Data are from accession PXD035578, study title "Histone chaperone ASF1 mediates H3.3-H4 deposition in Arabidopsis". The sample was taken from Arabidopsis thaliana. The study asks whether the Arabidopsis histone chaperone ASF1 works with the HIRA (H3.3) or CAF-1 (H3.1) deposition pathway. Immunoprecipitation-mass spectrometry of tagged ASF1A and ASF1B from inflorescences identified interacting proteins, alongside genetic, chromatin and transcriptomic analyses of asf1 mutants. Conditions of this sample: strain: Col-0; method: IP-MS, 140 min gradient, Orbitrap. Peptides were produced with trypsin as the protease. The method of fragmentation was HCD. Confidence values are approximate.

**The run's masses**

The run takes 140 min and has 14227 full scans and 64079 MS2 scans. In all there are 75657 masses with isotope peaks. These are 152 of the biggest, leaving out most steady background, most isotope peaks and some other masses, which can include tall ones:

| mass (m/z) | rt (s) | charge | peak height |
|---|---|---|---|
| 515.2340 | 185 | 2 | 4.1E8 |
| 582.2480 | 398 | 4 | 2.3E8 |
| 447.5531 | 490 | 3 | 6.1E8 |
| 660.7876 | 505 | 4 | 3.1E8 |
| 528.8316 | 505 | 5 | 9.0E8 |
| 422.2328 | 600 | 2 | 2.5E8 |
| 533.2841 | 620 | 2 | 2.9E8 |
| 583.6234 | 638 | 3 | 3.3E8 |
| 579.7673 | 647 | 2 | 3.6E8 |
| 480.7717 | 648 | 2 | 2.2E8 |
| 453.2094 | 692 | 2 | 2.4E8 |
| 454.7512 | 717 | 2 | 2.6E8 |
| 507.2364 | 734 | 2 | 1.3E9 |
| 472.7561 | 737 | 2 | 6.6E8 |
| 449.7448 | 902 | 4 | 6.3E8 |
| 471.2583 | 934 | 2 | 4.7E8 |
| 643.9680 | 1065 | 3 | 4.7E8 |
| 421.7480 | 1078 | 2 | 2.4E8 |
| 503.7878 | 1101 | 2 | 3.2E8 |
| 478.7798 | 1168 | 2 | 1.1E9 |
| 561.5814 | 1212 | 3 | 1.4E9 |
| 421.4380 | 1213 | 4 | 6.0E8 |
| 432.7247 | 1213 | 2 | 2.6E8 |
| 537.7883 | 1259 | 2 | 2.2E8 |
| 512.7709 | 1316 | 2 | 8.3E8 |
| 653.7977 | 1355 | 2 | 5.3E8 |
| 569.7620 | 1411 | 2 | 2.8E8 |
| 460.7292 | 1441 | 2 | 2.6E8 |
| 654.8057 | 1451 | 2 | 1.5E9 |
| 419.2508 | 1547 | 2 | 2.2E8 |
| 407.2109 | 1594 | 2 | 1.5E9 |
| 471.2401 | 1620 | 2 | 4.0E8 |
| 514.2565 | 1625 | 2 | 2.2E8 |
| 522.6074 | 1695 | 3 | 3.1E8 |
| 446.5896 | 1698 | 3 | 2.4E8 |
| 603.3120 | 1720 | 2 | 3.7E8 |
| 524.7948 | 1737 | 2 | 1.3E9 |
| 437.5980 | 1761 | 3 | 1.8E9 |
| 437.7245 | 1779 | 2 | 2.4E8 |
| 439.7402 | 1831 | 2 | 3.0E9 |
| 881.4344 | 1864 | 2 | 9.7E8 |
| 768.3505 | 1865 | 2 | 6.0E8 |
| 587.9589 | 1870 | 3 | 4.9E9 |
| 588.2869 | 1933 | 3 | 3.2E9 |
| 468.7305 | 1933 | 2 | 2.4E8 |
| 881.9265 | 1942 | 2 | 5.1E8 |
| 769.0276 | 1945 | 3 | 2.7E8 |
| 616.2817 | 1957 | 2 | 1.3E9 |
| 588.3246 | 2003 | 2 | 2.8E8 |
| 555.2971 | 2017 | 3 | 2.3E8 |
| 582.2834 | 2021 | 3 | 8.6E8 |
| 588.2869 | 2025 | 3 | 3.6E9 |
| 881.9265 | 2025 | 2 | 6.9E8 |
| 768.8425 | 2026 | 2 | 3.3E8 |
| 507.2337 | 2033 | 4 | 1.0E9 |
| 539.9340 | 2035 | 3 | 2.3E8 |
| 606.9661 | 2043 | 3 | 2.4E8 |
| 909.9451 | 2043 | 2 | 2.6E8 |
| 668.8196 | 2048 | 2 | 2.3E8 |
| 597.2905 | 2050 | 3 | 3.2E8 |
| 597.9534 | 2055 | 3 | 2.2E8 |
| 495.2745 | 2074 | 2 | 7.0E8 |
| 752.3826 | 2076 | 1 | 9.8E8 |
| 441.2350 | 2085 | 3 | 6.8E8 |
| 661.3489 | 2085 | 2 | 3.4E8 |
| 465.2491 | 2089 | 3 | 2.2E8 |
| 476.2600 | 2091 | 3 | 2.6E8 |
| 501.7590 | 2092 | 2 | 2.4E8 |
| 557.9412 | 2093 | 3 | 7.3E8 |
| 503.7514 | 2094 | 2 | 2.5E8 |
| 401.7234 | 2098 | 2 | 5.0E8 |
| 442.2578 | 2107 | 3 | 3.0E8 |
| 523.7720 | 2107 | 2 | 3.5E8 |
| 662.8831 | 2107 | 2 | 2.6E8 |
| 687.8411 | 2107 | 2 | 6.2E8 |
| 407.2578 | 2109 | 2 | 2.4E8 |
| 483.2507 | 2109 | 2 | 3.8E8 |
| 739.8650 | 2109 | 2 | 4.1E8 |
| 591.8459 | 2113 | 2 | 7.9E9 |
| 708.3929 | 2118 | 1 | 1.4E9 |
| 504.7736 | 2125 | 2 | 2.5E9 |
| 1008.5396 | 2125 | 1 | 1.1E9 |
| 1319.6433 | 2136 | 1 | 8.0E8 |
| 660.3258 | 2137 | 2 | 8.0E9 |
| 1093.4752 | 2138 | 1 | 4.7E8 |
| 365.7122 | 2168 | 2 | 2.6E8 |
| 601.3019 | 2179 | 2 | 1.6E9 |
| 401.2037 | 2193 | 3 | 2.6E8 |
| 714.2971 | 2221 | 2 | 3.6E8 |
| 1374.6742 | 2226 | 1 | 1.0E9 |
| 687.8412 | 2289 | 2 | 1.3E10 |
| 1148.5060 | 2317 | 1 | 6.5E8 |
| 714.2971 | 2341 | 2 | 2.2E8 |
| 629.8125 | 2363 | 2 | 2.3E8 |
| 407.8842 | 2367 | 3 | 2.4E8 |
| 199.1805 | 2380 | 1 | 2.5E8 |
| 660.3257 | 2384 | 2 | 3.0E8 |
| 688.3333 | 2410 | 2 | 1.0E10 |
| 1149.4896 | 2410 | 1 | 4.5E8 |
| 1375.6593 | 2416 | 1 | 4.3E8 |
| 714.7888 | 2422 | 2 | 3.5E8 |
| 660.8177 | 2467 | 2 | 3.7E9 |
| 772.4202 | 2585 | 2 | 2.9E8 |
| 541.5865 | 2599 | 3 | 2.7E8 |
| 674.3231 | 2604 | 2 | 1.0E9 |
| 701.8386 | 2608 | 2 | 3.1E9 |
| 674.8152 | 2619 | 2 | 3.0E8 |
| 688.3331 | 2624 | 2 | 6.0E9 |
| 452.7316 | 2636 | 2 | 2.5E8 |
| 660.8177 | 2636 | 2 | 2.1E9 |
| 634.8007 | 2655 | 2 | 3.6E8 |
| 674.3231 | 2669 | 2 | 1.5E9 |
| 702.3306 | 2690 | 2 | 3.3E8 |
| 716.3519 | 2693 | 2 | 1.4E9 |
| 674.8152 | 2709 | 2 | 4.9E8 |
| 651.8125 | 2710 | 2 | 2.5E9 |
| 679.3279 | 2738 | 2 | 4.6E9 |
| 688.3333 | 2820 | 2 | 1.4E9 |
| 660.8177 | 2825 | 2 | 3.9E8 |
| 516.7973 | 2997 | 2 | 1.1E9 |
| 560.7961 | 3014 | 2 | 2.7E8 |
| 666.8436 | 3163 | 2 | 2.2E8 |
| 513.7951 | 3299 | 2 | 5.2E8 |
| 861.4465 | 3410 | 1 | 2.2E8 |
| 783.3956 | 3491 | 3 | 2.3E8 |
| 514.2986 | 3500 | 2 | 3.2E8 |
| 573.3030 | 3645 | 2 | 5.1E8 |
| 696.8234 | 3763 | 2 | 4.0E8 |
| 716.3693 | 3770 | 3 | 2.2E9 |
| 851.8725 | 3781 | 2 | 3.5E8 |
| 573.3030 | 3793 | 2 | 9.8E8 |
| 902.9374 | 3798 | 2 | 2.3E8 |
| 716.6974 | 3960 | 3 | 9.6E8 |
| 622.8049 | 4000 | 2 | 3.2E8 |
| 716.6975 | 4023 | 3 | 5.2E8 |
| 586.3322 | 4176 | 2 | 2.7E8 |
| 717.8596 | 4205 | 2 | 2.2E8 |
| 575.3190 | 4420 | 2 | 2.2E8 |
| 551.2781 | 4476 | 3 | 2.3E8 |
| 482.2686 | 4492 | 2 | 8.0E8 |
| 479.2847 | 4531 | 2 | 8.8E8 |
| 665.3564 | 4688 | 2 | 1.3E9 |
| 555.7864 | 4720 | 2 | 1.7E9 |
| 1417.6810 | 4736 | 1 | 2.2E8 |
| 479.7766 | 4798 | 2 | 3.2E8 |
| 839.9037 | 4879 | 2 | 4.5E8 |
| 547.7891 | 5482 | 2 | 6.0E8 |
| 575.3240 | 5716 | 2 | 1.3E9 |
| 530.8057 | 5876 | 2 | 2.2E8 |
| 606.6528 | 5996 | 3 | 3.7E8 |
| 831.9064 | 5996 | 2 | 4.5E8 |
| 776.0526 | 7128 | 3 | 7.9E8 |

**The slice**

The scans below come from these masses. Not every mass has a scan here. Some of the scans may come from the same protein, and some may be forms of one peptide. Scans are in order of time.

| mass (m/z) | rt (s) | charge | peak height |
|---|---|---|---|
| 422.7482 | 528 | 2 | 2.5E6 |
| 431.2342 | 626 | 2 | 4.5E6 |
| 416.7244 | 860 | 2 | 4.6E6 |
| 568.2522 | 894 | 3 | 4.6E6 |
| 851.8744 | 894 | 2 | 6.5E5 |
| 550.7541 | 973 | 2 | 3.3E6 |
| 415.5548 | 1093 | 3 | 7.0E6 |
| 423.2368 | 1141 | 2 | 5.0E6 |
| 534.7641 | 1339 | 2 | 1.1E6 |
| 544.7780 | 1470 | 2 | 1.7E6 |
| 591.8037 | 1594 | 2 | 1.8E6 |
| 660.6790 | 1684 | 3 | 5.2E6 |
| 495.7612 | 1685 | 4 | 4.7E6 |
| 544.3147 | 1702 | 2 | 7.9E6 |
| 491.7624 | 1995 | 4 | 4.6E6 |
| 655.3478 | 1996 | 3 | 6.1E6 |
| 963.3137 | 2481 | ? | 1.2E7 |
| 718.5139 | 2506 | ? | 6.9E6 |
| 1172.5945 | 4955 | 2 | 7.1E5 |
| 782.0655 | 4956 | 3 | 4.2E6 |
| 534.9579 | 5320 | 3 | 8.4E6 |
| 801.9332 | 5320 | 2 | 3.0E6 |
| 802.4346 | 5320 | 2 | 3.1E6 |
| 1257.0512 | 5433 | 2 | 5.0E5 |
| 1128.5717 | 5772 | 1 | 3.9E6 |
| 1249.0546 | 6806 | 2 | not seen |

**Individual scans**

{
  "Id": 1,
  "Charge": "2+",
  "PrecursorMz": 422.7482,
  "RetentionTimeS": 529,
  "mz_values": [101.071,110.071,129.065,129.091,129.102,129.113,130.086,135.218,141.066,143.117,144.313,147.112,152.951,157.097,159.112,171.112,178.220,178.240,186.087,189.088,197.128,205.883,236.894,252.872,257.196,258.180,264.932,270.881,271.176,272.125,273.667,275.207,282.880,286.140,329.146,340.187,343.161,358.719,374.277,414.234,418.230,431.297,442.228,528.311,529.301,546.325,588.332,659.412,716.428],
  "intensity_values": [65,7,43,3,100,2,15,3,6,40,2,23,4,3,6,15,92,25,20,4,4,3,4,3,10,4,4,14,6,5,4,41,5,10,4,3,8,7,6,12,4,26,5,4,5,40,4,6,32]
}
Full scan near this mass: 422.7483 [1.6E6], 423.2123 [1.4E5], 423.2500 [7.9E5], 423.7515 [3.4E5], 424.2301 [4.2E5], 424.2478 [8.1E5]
Best hit: GAGLDGVKK [99%]
Fragment matches: 147.11 (y1) | 275.21 (y2) | 374.28 (y3) | 431.30 (y4) | 546.33 (y5) | 273.67 (y5++) | 659.41 (y6) | 716.43 (y7) | 358.72 (y7++) | 129.07 (b2) | 186.09 (b3) | 129.10 (y1-H2O) | 130.09 (y1-NH3) | 257.20 (y2-H2O) | 258.18 (y2-NH3) | 528.31 (y5-H2O) | 529.30 (y5-NH3) | 101.07 (a2) | 414.23 (parent-NH3++) | 143.12 (internal GL-CO) | 157.10 (internal GV) | 171.11 (internal GL) | 272.13 (internal DGV) | 286.14 (internal GLD) | 343.16 (internal GLDG)

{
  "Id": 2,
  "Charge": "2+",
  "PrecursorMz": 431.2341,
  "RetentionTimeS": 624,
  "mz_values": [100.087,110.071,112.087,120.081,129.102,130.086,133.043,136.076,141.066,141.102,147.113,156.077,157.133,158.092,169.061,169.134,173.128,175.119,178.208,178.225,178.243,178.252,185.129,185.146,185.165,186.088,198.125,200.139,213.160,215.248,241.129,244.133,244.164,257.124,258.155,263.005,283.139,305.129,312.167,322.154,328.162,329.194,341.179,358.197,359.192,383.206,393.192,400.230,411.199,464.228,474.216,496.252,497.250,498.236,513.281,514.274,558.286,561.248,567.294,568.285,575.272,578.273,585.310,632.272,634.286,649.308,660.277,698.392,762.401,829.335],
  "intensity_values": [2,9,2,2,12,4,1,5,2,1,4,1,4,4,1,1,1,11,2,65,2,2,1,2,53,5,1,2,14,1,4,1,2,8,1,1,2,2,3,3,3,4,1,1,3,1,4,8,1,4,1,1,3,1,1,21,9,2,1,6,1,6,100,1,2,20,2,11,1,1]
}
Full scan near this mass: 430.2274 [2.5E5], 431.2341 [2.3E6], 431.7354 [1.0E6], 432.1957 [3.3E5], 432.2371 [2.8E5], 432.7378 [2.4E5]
Best hit: VIANAAM[+15.9949]R [99%]
Fragment matches: 175.12 (y1) | 322.15 (y2) | 393.19 (y3) | 464.23 (y4) | 578.27 (y5) | 649.31 (y6) | 213.16 (b2) | 158.09 (y1-NH3) | 258.16 (y2-CH4SO) | 305.13 (y2-NH3) | 329.19 (y3-CH4SO) | 400.23 (y4-CH4SO) | 514.27 (y5-CH4SO) | 561.25 (y5-NH3) | 585.31 (y6-CH4SO) | 698.39 (y7-CH4SO) | 185.17 (a2) | 257.12 (internal ANA) | 328.16 (internal ANAA) | 112.09 (imm(R-NH3))

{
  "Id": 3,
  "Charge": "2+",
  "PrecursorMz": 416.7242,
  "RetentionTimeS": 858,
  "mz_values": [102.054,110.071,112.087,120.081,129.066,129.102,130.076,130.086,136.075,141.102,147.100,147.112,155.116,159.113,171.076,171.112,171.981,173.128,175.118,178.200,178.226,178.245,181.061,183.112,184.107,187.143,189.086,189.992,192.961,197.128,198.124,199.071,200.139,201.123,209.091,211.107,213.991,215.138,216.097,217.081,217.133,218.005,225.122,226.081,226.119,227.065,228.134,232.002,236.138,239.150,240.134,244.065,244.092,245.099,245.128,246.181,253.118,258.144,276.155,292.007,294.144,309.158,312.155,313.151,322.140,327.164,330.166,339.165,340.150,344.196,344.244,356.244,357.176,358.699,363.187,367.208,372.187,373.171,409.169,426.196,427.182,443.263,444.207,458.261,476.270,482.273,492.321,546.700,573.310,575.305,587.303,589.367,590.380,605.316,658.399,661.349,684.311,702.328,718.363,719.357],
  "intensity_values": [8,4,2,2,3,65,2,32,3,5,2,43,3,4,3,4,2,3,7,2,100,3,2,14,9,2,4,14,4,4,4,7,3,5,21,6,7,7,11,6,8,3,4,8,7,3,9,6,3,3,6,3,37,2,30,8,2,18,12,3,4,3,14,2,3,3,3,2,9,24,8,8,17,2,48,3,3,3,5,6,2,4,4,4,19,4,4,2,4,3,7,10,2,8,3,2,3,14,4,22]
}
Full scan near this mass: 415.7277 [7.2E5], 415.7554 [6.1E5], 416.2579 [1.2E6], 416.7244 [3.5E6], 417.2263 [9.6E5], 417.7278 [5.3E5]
Best hit: INELSEK [99%]
Fragment matches: 147.11 (y1) | 276.16 (y2) | 363.19 (y3) | 476.27 (y4) | 605.32 (y5) | 719.36 (y6) | 228.13 (b2) | 357.18 (b3) | 129.10 (y1-H2O) | 130.09 (y1-NH3) | 258.14 (y2-H2O) | 458.26 (y4-H2O) | 587.30 (y5-H2O) | 702.33 (y6-NH3) | 211.11 (b2-NH3) | 339.17 (b3-H2O) | 340.15 (b3-NH3) | 200.14 (a2) | 312.16 (internal ELS-H2O) | 330.17 (internal ELS) | 444.21 (internal NELS) | 102.05 (imm(E))

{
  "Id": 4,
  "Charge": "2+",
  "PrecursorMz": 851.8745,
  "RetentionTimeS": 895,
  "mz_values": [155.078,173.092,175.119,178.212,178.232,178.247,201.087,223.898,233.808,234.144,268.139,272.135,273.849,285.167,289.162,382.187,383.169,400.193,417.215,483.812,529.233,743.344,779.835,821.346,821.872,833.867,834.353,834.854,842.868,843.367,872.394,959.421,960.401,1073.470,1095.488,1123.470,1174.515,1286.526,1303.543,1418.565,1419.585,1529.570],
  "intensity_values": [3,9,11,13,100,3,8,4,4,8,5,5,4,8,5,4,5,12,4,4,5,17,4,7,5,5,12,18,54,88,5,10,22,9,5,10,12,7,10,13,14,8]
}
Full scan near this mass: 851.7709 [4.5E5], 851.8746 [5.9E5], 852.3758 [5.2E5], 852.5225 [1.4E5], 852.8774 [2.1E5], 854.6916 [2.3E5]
Best hit: QRDETNSEYYQNR [99%]
Fragment matches: 175.12 (y1) | 289.16 (y2) | 417.22 (y3) | 743.34 (y5) | 872.39 (y6) | 959.42 (y7) | 1073.47 (y8) | 1174.52 (y9) | 1303.54 (y10) | 1418.57 (y11) | 285.17 (b2) | 400.19 (b3) | 529.23 (b4) | 960.40 (b8) | 1123.47 (b9) | 1286.53 (b10) | 272.14 (y2-NH3) | 268.14 (b2-NH3) | 382.19 (b3-H2O) | 383.17 (b3-NH3) | 842.87 (parent-H2O++) | 843.37 (parent-NH3++)

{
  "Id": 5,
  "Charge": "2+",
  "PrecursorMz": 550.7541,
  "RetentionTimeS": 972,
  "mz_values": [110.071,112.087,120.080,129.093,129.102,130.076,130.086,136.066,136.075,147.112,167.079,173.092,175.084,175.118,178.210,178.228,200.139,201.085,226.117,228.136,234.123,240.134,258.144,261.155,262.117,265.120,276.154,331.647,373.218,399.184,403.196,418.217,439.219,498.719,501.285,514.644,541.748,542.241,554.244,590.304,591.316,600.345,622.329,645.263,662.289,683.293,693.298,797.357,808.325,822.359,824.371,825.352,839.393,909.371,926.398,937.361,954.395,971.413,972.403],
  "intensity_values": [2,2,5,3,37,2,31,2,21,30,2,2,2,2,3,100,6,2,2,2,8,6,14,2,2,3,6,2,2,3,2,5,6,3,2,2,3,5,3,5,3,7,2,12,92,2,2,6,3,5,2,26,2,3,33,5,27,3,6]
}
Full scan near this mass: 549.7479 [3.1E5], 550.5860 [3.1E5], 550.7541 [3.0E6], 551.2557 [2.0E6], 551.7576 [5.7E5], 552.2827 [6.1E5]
Best hit: NFREDYEK [99%]
Fragment matches: 147.11 (y1) | 276.15 (y2) | 439.22 (y3) | 554.24 (y4) | 683.29 (y5) | 839.39 (y6) | 262.12 (b2) | 418.22 (b3) | 662.29 (b5) | 331.65 (b5++) | 825.35 (b6) | 954.40 (b7) | 129.10 (y1-H2O) | 130.09 (y1-NH3) | 258.14 (y2-H2O) | 822.36 (y6-NH3) | 645.26 (b5-NH3) | 808.33 (b6-NH3) | 937.36 (b7-NH3) | 234.12 (a2) | 797.36 (a6) | 926.40 (a7) | 541.75 (parent-H2O++) | 542.24 (parent-NH3++) | 112.09 (imm(R-NH3)) | 120.08 (imm(F)) | 136.08 (imm(Y))

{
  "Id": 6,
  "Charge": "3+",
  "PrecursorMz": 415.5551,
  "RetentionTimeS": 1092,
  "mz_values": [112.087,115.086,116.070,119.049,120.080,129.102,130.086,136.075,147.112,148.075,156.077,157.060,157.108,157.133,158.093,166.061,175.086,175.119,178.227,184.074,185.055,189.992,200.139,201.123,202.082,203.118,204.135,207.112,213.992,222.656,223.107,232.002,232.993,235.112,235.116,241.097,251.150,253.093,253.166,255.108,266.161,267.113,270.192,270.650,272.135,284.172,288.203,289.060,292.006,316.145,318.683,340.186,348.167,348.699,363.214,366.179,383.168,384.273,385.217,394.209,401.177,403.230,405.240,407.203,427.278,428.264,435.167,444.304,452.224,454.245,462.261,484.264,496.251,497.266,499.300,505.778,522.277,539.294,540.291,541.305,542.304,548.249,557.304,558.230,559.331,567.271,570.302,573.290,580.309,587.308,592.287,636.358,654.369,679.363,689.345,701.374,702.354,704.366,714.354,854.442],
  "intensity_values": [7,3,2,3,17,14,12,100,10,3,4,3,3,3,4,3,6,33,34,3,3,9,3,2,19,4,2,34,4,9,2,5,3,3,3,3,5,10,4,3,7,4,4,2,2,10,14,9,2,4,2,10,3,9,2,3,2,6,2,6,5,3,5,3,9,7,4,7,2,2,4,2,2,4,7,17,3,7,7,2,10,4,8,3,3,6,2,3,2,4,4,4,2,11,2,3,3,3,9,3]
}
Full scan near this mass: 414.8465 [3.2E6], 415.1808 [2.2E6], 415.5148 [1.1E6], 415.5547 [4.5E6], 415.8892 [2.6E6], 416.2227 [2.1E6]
Best hit: AYSNIHDLRR [99%]
Fragment matches: 175.12 (y1) | 444.30 (y3) | 222.66 (y3++) | 559.33 (y4) | 348.70 (y5++) | 405.24 (y6++) | 462.26 (y7++) | 505.78 (y8++) | 587.31 (y9++) | 401.18 (b7++) | 157.11 (y1-H2O) | 158.09 (y1-NH3) | 427.28 (y3-NH3) | 542.30 (y4-NH3) | 679.36 (y5-NH3) | 340.19 (y5-NH3++) | 497.27 (y8-NH3++) | 207.11 (a2) | 202.08 (internal SN) | 251.15 (internal IH) | 253.09 (internal HD) | 270.19 (internal LR) | 366.18 (internal IHD) | 385.22 (internal DLR) | 452.22 (internal SNIH) | 522.28 (internal HDLR) | 112.09 (imm(R-NH3)) | 136.08 (imm(Y))

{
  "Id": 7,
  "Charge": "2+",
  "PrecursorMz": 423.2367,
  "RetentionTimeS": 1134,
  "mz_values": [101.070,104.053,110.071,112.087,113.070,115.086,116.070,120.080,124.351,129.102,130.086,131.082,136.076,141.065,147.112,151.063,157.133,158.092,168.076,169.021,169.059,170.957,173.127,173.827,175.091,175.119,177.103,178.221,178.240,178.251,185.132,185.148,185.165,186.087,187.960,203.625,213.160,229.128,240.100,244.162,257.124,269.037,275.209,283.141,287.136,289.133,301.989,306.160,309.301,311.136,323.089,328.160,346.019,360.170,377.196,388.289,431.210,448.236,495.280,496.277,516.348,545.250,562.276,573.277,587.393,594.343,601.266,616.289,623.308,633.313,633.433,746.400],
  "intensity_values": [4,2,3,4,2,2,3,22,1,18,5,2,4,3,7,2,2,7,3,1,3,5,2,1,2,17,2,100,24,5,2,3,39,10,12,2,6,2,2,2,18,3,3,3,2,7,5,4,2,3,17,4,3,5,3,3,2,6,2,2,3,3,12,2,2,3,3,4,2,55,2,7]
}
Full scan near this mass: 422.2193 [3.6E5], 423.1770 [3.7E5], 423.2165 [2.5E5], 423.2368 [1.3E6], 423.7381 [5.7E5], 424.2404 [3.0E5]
Against scan 2, this peptide measures about 15.99 Da lighter. Recurring here: scan 2's b2 and y1. Moved by the same mass: that scan's y2 to 306.16, y3 to 377.20, y4 to 448.24, y5 to 562.28, y6 to 633.31.
Best hit: VIANAAMR [99%]
Fragment matches: 175.12 (y1) | 306.16 (y2) | 377.20 (y3) | 448.24 (y4) | 562.28 (y5) | 633.31 (y6) | 746.40 (y7) | 213.16 (b2) | 158.09 (y1-NH3) | 289.13 (y2-NH3) | 360.17 (y3-NH3) | 431.21 (y4-NH3) | 545.25 (y5-NH3) | 616.29 (y6-NH3) | 185.17 (a2) | 257.12 (internal ANA) | 328.16 (internal ANAA) | 104.05 (imm(M)) | 112.09 (imm(R-NH3))

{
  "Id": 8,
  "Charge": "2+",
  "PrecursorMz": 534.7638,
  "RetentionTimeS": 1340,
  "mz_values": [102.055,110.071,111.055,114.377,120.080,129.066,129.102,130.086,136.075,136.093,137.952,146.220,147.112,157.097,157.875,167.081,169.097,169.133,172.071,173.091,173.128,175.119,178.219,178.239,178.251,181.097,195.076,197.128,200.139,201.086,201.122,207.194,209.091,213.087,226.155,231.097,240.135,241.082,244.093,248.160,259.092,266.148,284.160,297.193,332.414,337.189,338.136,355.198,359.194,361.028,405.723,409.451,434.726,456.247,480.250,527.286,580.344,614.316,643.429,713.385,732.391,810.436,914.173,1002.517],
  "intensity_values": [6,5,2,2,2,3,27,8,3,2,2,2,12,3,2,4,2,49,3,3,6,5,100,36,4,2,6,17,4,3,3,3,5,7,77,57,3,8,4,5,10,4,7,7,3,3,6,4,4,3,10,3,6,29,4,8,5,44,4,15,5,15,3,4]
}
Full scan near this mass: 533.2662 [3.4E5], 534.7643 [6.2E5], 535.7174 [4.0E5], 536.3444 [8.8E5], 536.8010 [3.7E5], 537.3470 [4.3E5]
Best hit: EEPVSAPKPD [99%]
Fragment matches: 231.10 (y2) | 359.19 (y3) | 456.25 (y4) | 527.29 (y5) | 614.32 (y6) | 713.39 (y7) | 810.44 (y8) | 405.72 (y8++) | 259.09 (b2) | 213.09 (y2-H2O) | 241.08 (b2-H2O) | 338.14 (b3-H2O) | 102.06 (a1) | 266.15 (internal PVS-H2O) | 284.16 (internal PVS) | 297.19 (internal APK) | 355.20 (internal PVSA) | 580.34 (internal PVSAPK)

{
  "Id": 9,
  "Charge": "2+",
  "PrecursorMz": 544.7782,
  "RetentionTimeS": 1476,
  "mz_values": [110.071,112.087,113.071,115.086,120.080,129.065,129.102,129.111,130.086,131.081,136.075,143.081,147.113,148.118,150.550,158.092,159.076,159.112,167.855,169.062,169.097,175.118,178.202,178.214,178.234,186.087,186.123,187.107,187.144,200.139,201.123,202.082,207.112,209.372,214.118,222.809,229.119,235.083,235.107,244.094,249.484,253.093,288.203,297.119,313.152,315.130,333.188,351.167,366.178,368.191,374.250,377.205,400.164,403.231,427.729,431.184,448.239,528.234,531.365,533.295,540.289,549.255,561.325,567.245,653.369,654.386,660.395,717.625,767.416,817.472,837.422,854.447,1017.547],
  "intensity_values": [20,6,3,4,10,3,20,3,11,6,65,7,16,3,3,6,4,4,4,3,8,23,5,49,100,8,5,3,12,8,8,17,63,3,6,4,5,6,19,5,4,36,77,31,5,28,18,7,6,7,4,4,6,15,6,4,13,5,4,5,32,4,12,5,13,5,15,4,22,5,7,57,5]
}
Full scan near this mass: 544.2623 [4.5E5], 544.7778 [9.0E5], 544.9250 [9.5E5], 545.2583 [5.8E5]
Compared with scan 6, this peptide measures about 156.10 Da lighter. The peaks in common include scan 6's y1. Shifted by that mass, divided by the ion's charge: scan 6's y3 to 288.20 (y2 here), y4 to 403.23 (y3 here), y8++ to 427.73 (y7++ here).
Best hit: AYSNIHDLR [99%]
Fragment matches: 175.12 (y1) | 288.20 (y2) | 403.23 (y3) | 540.29 (y4) | 653.37 (y5) | 767.42 (y6) | 854.45 (y7) | 427.73 (y7++) | 235.11 (b2) | 158.09 (y1-NH3) | 837.42 (y7-NH3) | 207.11 (a2) | 201.12 (internal DL-CO) | 202.08 (internal SN) | 229.12 (internal DL) | 253.09 (internal HD) | 366.18 (internal IHD) | 110.07 (imm(H)) | 112.09 (imm(R-NH3)) | 136.08 (imm(Y))

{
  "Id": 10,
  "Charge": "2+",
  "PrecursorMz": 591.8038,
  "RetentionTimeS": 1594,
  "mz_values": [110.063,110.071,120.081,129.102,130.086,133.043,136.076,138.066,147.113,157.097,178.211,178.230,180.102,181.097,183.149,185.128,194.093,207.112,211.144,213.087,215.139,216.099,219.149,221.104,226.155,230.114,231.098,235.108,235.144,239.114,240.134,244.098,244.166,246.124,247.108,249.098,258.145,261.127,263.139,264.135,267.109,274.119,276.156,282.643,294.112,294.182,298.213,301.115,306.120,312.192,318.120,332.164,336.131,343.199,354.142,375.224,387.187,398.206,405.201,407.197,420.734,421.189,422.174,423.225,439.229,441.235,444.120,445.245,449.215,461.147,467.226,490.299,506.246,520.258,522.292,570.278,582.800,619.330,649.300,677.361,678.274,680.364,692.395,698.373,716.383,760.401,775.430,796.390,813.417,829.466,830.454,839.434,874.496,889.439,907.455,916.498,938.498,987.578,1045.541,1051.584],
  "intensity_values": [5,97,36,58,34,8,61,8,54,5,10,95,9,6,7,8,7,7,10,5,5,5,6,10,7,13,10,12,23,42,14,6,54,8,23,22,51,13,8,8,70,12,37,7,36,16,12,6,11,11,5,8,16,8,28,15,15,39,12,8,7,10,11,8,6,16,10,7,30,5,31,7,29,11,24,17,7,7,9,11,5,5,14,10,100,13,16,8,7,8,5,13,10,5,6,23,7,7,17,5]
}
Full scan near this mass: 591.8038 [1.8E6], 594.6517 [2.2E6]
Best hit: HESIPLTEEK [99%]
Fragment matches: 147.11 (y1) | 276.16 (y2) | 405.20 (y3) | 506.25 (y4) | 619.33 (y5) | 716.38 (y6) | 829.47 (y7) | 916.50 (y8) | 1045.54 (y9) | 267.11 (b2) | 354.14 (b3) | 467.23 (b4) | 282.64 (b5++) | 677.36 (b6) | 907.46 (b8) | 129.10 (y1-H2O) | 130.09 (y1-NH3) | 258.15 (y2-H2O) | 387.19 (y3-H2O) | 698.37 (y6-H2O) | 249.10 (b2-H2O) | 336.13 (b3-H2O) | 449.22 (b4-H2O) | 760.40 (b7-H2O) | 889.44 (b8-H2O) | 239.11 (a2) | 439.23 (a4) | 582.80 (parent-H2O++) | 183.15 (internal IP-CO) | 211.14 (internal IP) | 213.09 (internal TE-H2O) | 215.14 (internal LT) | 231.10 (internal TE) | 294.18 (internal PLT-H2O) | 312.19 (internal PLT) | 441.24 (internal PLTE) | 570.28 (internal PLTEE) | 110.07 (imm(H))

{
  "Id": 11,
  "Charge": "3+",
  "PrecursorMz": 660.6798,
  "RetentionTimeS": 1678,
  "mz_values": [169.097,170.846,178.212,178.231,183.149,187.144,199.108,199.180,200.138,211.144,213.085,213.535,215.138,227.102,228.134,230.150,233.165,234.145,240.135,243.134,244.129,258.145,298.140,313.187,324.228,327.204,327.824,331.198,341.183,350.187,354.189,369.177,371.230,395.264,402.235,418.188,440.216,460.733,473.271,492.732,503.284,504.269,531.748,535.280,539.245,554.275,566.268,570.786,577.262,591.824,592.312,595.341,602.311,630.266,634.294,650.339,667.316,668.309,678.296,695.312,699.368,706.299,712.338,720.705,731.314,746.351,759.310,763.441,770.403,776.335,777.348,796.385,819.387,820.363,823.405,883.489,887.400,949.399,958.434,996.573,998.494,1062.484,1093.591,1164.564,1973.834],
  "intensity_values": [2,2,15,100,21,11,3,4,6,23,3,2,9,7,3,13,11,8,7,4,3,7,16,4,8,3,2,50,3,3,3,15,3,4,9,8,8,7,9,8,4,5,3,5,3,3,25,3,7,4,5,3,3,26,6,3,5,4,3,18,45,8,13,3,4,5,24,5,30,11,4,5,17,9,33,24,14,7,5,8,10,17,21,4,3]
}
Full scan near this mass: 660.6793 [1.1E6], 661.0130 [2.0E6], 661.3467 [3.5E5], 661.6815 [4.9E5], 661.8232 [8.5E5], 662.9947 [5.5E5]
Best hit: M[+15.9949]RNPDEKPLIAPEAAPSK [99%]
Fragment matches: 234.15 (y2) | 331.20 (y3) | 402.24 (y4) | 473.27 (y5) | 602.31 (y6) | 699.37 (y7) | 350.19 (y7++) | 770.40 (y8) | 883.49 (y9) | 996.57 (y10) | 418.19 (b3) | 630.27 (b5) | 759.31 (b6) | 887.40 (b7) | 492.73 (b8++) | 313.19 (y3-H2O) | 228.13 (y5-H2O++) | 341.18 (y7-H2O++) | 354.19 (b3-CH4SO) | 566.27 (b5-CH4SO) | 695.31 (b6-CH4SO) | 823.41 (b7-CH4SO) | 731.31 (a6) | 240.14 (internal AAP) | 298.14 (internal APE) | 324.23 (internal PLI) | 369.18 (internal APEA) | 395.26 (internal PLIA)

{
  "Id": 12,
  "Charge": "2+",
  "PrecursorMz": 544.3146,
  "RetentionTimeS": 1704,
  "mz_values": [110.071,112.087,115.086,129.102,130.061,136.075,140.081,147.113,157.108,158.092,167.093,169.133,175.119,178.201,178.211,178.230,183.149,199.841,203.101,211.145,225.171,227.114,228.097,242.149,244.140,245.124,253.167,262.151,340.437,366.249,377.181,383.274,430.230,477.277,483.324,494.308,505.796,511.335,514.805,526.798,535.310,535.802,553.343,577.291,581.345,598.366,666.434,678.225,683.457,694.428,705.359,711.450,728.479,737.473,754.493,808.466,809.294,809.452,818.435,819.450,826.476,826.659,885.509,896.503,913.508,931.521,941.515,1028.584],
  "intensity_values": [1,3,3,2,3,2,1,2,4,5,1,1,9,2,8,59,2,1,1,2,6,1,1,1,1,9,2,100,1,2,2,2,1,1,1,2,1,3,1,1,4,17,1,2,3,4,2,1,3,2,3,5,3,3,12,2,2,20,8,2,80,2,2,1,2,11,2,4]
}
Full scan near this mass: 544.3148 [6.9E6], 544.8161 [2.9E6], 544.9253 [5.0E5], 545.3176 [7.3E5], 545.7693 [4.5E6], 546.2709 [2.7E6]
Best hit: RILQSLDSR [99%]
Fragment matches: 175.12 (y1) | 262.15 (y2) | 377.18 (y3) | 577.29 (y5) | 818.44 (y7) | 931.52 (y8) | 383.27 (b3) | 511.34 (b4) | 598.37 (b5) | 711.45 (b6) | 826.48 (b7) | 913.51 (b8) | 157.11 (y1-H2O) | 158.09 (y1-NH3) | 244.14 (y2-H2O) | 245.12 (y2-NH3) | 253.17 (b2-NH3) | 366.25 (b3-NH3) | 494.31 (b4-NH3) | 581.35 (b5-NH3) | 694.43 (b6-NH3) | 808.47 (b7-H2O) | 809.45 (b7-NH3) | 683.46 (a6) | 885.51 (a8) | 535.31 (parent-H2O++) | 535.80 (parent-NH3++) | 242.15 (internal LQ) | 112.09 (imm(R-NH3))

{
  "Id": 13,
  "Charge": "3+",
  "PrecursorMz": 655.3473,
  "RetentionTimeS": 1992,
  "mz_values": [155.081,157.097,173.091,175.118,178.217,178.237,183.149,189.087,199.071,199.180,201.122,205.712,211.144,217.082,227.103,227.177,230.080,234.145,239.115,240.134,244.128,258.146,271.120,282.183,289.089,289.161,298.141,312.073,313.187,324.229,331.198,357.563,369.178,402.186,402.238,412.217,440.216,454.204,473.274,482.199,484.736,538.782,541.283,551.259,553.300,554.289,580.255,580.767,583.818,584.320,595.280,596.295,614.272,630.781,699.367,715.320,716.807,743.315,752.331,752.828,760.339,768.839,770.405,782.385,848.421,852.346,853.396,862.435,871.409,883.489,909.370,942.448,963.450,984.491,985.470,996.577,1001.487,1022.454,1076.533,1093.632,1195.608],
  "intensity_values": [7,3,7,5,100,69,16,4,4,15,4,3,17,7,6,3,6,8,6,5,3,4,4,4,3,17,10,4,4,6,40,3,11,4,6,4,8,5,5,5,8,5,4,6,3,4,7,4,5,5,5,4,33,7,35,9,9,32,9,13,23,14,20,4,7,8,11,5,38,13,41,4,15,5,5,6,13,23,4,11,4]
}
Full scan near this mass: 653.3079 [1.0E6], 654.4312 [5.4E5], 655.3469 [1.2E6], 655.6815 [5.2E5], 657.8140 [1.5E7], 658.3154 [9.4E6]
Against scan 11, this peptide measures about 16.00 Da lighter. The peaks in common include scan 11's y2, y3, y4, y5, y7, y8, y9 and y10. Shifted by that mass, divided by the ion's charge: that scan's b5 to 614.27, b6 to 743.32, b7 to 871.41, b8++ to 484.74.
Best hit: MRNPDEKPLIAPEAAPSK [99%]
Fragment matches: 234.15 (y2) | 331.20 (y3) | 402.24 (y4) | 473.27 (y5) | 699.37 (y7) | 770.41 (y8) | 883.49 (y9) | 996.58 (y10) | 1093.63 (y11) | 614.27 (b5) | 743.32 (b6) | 871.41 (b7) | 484.74 (b8++) | 541.28 (b9++) | 313.19 (y3-H2O) | 157.10 (y3-H2O++) | 271.12 (b2-NH3) | 853.40 (b7-H2O) | 715.32 (a6) | 240.13 (internal AAP) | 282.18 (internal IAP) | 298.14 (internal APE) | 324.23 (internal PLI) | 369.18 (internal APEA)

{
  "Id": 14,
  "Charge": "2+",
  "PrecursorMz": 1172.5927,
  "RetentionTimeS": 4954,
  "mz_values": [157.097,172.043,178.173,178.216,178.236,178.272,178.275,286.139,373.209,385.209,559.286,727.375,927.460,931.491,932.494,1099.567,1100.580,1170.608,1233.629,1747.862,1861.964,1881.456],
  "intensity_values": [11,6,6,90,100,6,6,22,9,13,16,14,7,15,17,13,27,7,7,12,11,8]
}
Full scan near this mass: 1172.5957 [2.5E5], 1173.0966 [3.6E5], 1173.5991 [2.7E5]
Best hit: GVEVVNSGGFEVAPAPFEGKPEK [90%]
Fragment matches: 373.21 (y3) | 931.49 (y8) | 1099.57 (y10) | 1170.61 (y11) | 157.10 (b2) | 286.14 (b3) | 385.21 (b4) | 559.29 (internal PFEGK) | 932.49 (y8 13C)

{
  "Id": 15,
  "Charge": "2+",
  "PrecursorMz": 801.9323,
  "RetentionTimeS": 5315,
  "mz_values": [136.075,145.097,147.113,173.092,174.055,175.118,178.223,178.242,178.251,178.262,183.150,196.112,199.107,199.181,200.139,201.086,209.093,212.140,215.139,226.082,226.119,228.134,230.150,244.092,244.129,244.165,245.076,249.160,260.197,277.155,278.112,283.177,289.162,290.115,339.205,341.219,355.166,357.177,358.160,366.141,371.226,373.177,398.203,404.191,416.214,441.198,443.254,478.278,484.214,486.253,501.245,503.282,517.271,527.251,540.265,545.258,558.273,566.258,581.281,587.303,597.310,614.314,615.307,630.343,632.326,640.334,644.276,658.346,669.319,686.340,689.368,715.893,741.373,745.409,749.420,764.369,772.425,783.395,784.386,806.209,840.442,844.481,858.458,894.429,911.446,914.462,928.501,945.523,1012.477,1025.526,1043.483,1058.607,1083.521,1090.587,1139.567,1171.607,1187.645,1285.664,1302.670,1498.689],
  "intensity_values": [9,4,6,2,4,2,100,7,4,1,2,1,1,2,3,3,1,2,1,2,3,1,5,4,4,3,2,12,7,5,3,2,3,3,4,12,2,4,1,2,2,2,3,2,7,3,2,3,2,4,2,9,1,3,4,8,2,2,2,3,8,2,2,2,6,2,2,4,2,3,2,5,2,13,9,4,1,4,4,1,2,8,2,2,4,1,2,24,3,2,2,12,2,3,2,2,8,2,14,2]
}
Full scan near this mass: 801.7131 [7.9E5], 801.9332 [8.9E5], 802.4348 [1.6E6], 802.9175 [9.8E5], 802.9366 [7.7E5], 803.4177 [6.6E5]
Best hit: ATKDEITVLENELK [99%]
Fragment matches: 147.11 (y1) | 260.20 (y2) | 503.28 (y4) | 632.33 (y5) | 745.41 (y6) | 844.48 (y7) | 945.52 (y8) | 1058.61 (y9) | 1187.65 (y10) | 1302.67 (y11) | 715.89 (y12++) | 173.09 (b2) | 416.21 (b4) | 545.26 (b5) | 658.35 (b6) | 858.46 (b8) | 371.23 (y3-H2O) | 486.25 (y4-NH3) | 614.31 (y5-H2O) | 928.50 (y8-NH3) | 1285.66 (y11-NH3) | 283.18 (b3-H2O) | 398.20 (b4-H2O) | 527.25 (b5-H2O) | 640.33 (b6-H2O) | 741.37 (b7-H2O) | 840.44 (b8-H2O) | 145.10 (a2) | 630.34 (a6) | 357.18 (internal LEN) | 358.16 (internal DEI)
Probably co-isolated: EAVYNLQWPPNGGR (2+), giving 175.12 (y1) | 201.09 (b2) | 289.16 (y3) | 597.31 (y6) | 783.40 (y7) | 911.45 (y8)

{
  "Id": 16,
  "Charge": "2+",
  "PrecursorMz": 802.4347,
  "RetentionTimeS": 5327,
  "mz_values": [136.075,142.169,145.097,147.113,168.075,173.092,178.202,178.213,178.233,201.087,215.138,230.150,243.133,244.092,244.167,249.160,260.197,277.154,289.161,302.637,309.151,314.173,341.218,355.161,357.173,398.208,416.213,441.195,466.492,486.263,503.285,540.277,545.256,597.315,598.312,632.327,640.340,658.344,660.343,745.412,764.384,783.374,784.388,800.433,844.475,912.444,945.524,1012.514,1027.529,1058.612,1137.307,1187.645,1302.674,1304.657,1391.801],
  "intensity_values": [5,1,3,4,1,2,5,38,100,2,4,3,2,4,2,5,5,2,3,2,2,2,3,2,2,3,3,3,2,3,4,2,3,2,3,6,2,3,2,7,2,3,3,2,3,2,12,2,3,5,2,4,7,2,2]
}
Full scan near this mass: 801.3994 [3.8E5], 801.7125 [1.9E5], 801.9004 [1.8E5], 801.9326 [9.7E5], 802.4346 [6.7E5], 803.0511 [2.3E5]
Best hit: ATKDEITVLENELK selected as M+1 [99%]
Fragment matches: 147.11 (y1) | 260.20 (y2) | 503.29 (y4) | 632.33 (y5) | 745.41 (y6) | 844.48 (y7) | 945.52 (y8) | 1058.61 (y9) | 1187.65 (y10) | 1302.67 (y11) | 173.09 (b2) | 416.21 (b4) | 545.26 (b5) | 658.34 (b6) | 486.26 (y4-NH3) | 398.21 (b4-H2O) | 145.10 (a2)

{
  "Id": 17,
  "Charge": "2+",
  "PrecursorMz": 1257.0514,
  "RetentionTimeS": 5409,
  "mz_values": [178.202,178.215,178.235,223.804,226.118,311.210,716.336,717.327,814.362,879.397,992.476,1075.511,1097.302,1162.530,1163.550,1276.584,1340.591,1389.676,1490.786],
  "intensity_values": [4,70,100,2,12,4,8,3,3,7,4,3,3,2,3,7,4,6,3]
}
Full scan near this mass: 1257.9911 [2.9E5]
Best hit: GPAIC[+57.0215]SSEEELNSM[+15.9949]IYSYQYR [90%]
Fragment matches: 716.34 (y5) | 879.40 (y6) | 992.48 (y7) | 1340.59 (y10) | 226.12 (b3) | 1075.51 (y8-CH4SO) | 1276.58 (y10-CH4SO) | 1389.68 (y11-CH4SO)

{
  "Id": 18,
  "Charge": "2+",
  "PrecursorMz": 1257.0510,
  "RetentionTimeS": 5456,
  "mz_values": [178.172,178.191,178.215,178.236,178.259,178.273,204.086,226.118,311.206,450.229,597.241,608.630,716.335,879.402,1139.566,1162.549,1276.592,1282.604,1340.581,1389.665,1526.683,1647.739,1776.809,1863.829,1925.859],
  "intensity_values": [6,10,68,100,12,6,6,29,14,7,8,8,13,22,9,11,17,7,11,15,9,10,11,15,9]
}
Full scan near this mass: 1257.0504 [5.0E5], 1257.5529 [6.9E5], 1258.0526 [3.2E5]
Same precursor as scan 17. Shared peaks include scan 17's b3, y5, y6 and y10.
Best hit: GPAIC[+57.0215]SSEEELNSM[+15.9949]IYSYQYR [60%] or another sequence or form [40%]
Fragment matches: 716.34 (y5) | 879.40 (y6) | 1340.58 (y10) | 226.12 (b3) | 1162.55 (y9-CH4SO) | 1276.59 (y10-CH4SO) | 1776.81 (y14-CH4SO) | 1863.83 (y15-CH4SO)

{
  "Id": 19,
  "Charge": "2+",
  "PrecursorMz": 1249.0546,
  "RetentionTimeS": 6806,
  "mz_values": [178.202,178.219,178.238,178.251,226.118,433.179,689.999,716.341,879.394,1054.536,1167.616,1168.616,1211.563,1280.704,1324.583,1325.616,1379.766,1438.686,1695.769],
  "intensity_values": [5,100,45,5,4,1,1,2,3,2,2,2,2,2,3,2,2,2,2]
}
Against scan 17, the neutral mass is about 15.99 Da lighter. The peaks in common include scan 17's b3, y5 and y6. Moved by the same mass: scan 17's y10 to 1324.58.
Best hit: GPAIC[+57.0215]SSEEELNSMIYSYQYR [90%]
Fragment matches: 716.34 (y5) | 879.39 (y6) | 1324.58 (y10) | 1695.77 (y13) | 226.12 (b3)

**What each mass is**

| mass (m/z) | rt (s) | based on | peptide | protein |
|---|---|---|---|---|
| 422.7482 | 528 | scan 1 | GAGLDGVKK | PPI1 |
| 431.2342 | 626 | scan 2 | VIANAAM[+15.9949]R | PPI1 |
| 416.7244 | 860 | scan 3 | INELSEK | PPI1 |
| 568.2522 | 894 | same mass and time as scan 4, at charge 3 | QRDETNSEYYQNR | PPI1 |
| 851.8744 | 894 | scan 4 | QRDETNSEYYQNR | PPI1 |
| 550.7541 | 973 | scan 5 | NFREDYEK | PPI1 |
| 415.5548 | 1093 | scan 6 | AYSNIHDLRR | PPI1 |
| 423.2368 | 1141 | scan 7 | VIANAAMR | PPI1 |
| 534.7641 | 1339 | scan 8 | EEPVSAPKPD | PPI1 |
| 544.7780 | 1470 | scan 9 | AYSNIHDLR | PPI1 |
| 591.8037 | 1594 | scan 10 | HESIPLTEEK | PPI1 |
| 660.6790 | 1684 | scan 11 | M[+15.9949]RNPDEKPLIAPEAAPSK | PPI1 |
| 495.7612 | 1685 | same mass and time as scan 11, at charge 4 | M[+15.9949]RNPDEKPLIAPEAAPSK | PPI1 |
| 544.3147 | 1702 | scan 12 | RILQSLDSR | PPI1 |
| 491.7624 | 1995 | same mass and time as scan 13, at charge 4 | MRNPDEKPLIAPEAAPSK | PPI1 |
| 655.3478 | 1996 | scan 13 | MRNPDEKPLIAPEAAPSK | PPI1 |
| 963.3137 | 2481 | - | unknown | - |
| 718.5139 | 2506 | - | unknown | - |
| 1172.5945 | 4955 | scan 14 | GVEVVNSGGFEVAPAPFEGKPEK | PPI1 |
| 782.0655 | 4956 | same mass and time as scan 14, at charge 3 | GVEVVNSGGFEVAPAPFEGKPEK | PPI1 |
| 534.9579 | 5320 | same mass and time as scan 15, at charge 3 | ATKDEITVLENELK | PPI1 |
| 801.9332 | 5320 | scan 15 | ATKDEITVLENELK | PPI1 |
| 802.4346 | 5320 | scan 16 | ATKDEITVLENELK selected as M+1 | PPI1 |
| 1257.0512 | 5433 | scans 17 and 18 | GPAIC[+57.0215]SSEEELNSM[+15.9949]IYSYQYR | PPI1 |
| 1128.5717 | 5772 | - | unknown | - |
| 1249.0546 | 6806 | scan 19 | GPAIC[+57.0215]SSEEELNSMIYSYQYR | PPI1 |

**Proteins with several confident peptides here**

- Scans 1, 2, 3, 4, 5, 6, 7, 8, 9, 10, 11, 12, 13, 14, 15, 16, 17 and 19: 14 peptides of Proton pump-interactor 1 (PPI1, O23144). These scans cover residues 2-24, 172-192, 195-204, 220-227, 248-256, 265-271, 274-287, 296-318, 356-372, 380-397 and 417-426 of its 612 residues. Scan 18 may belong here too.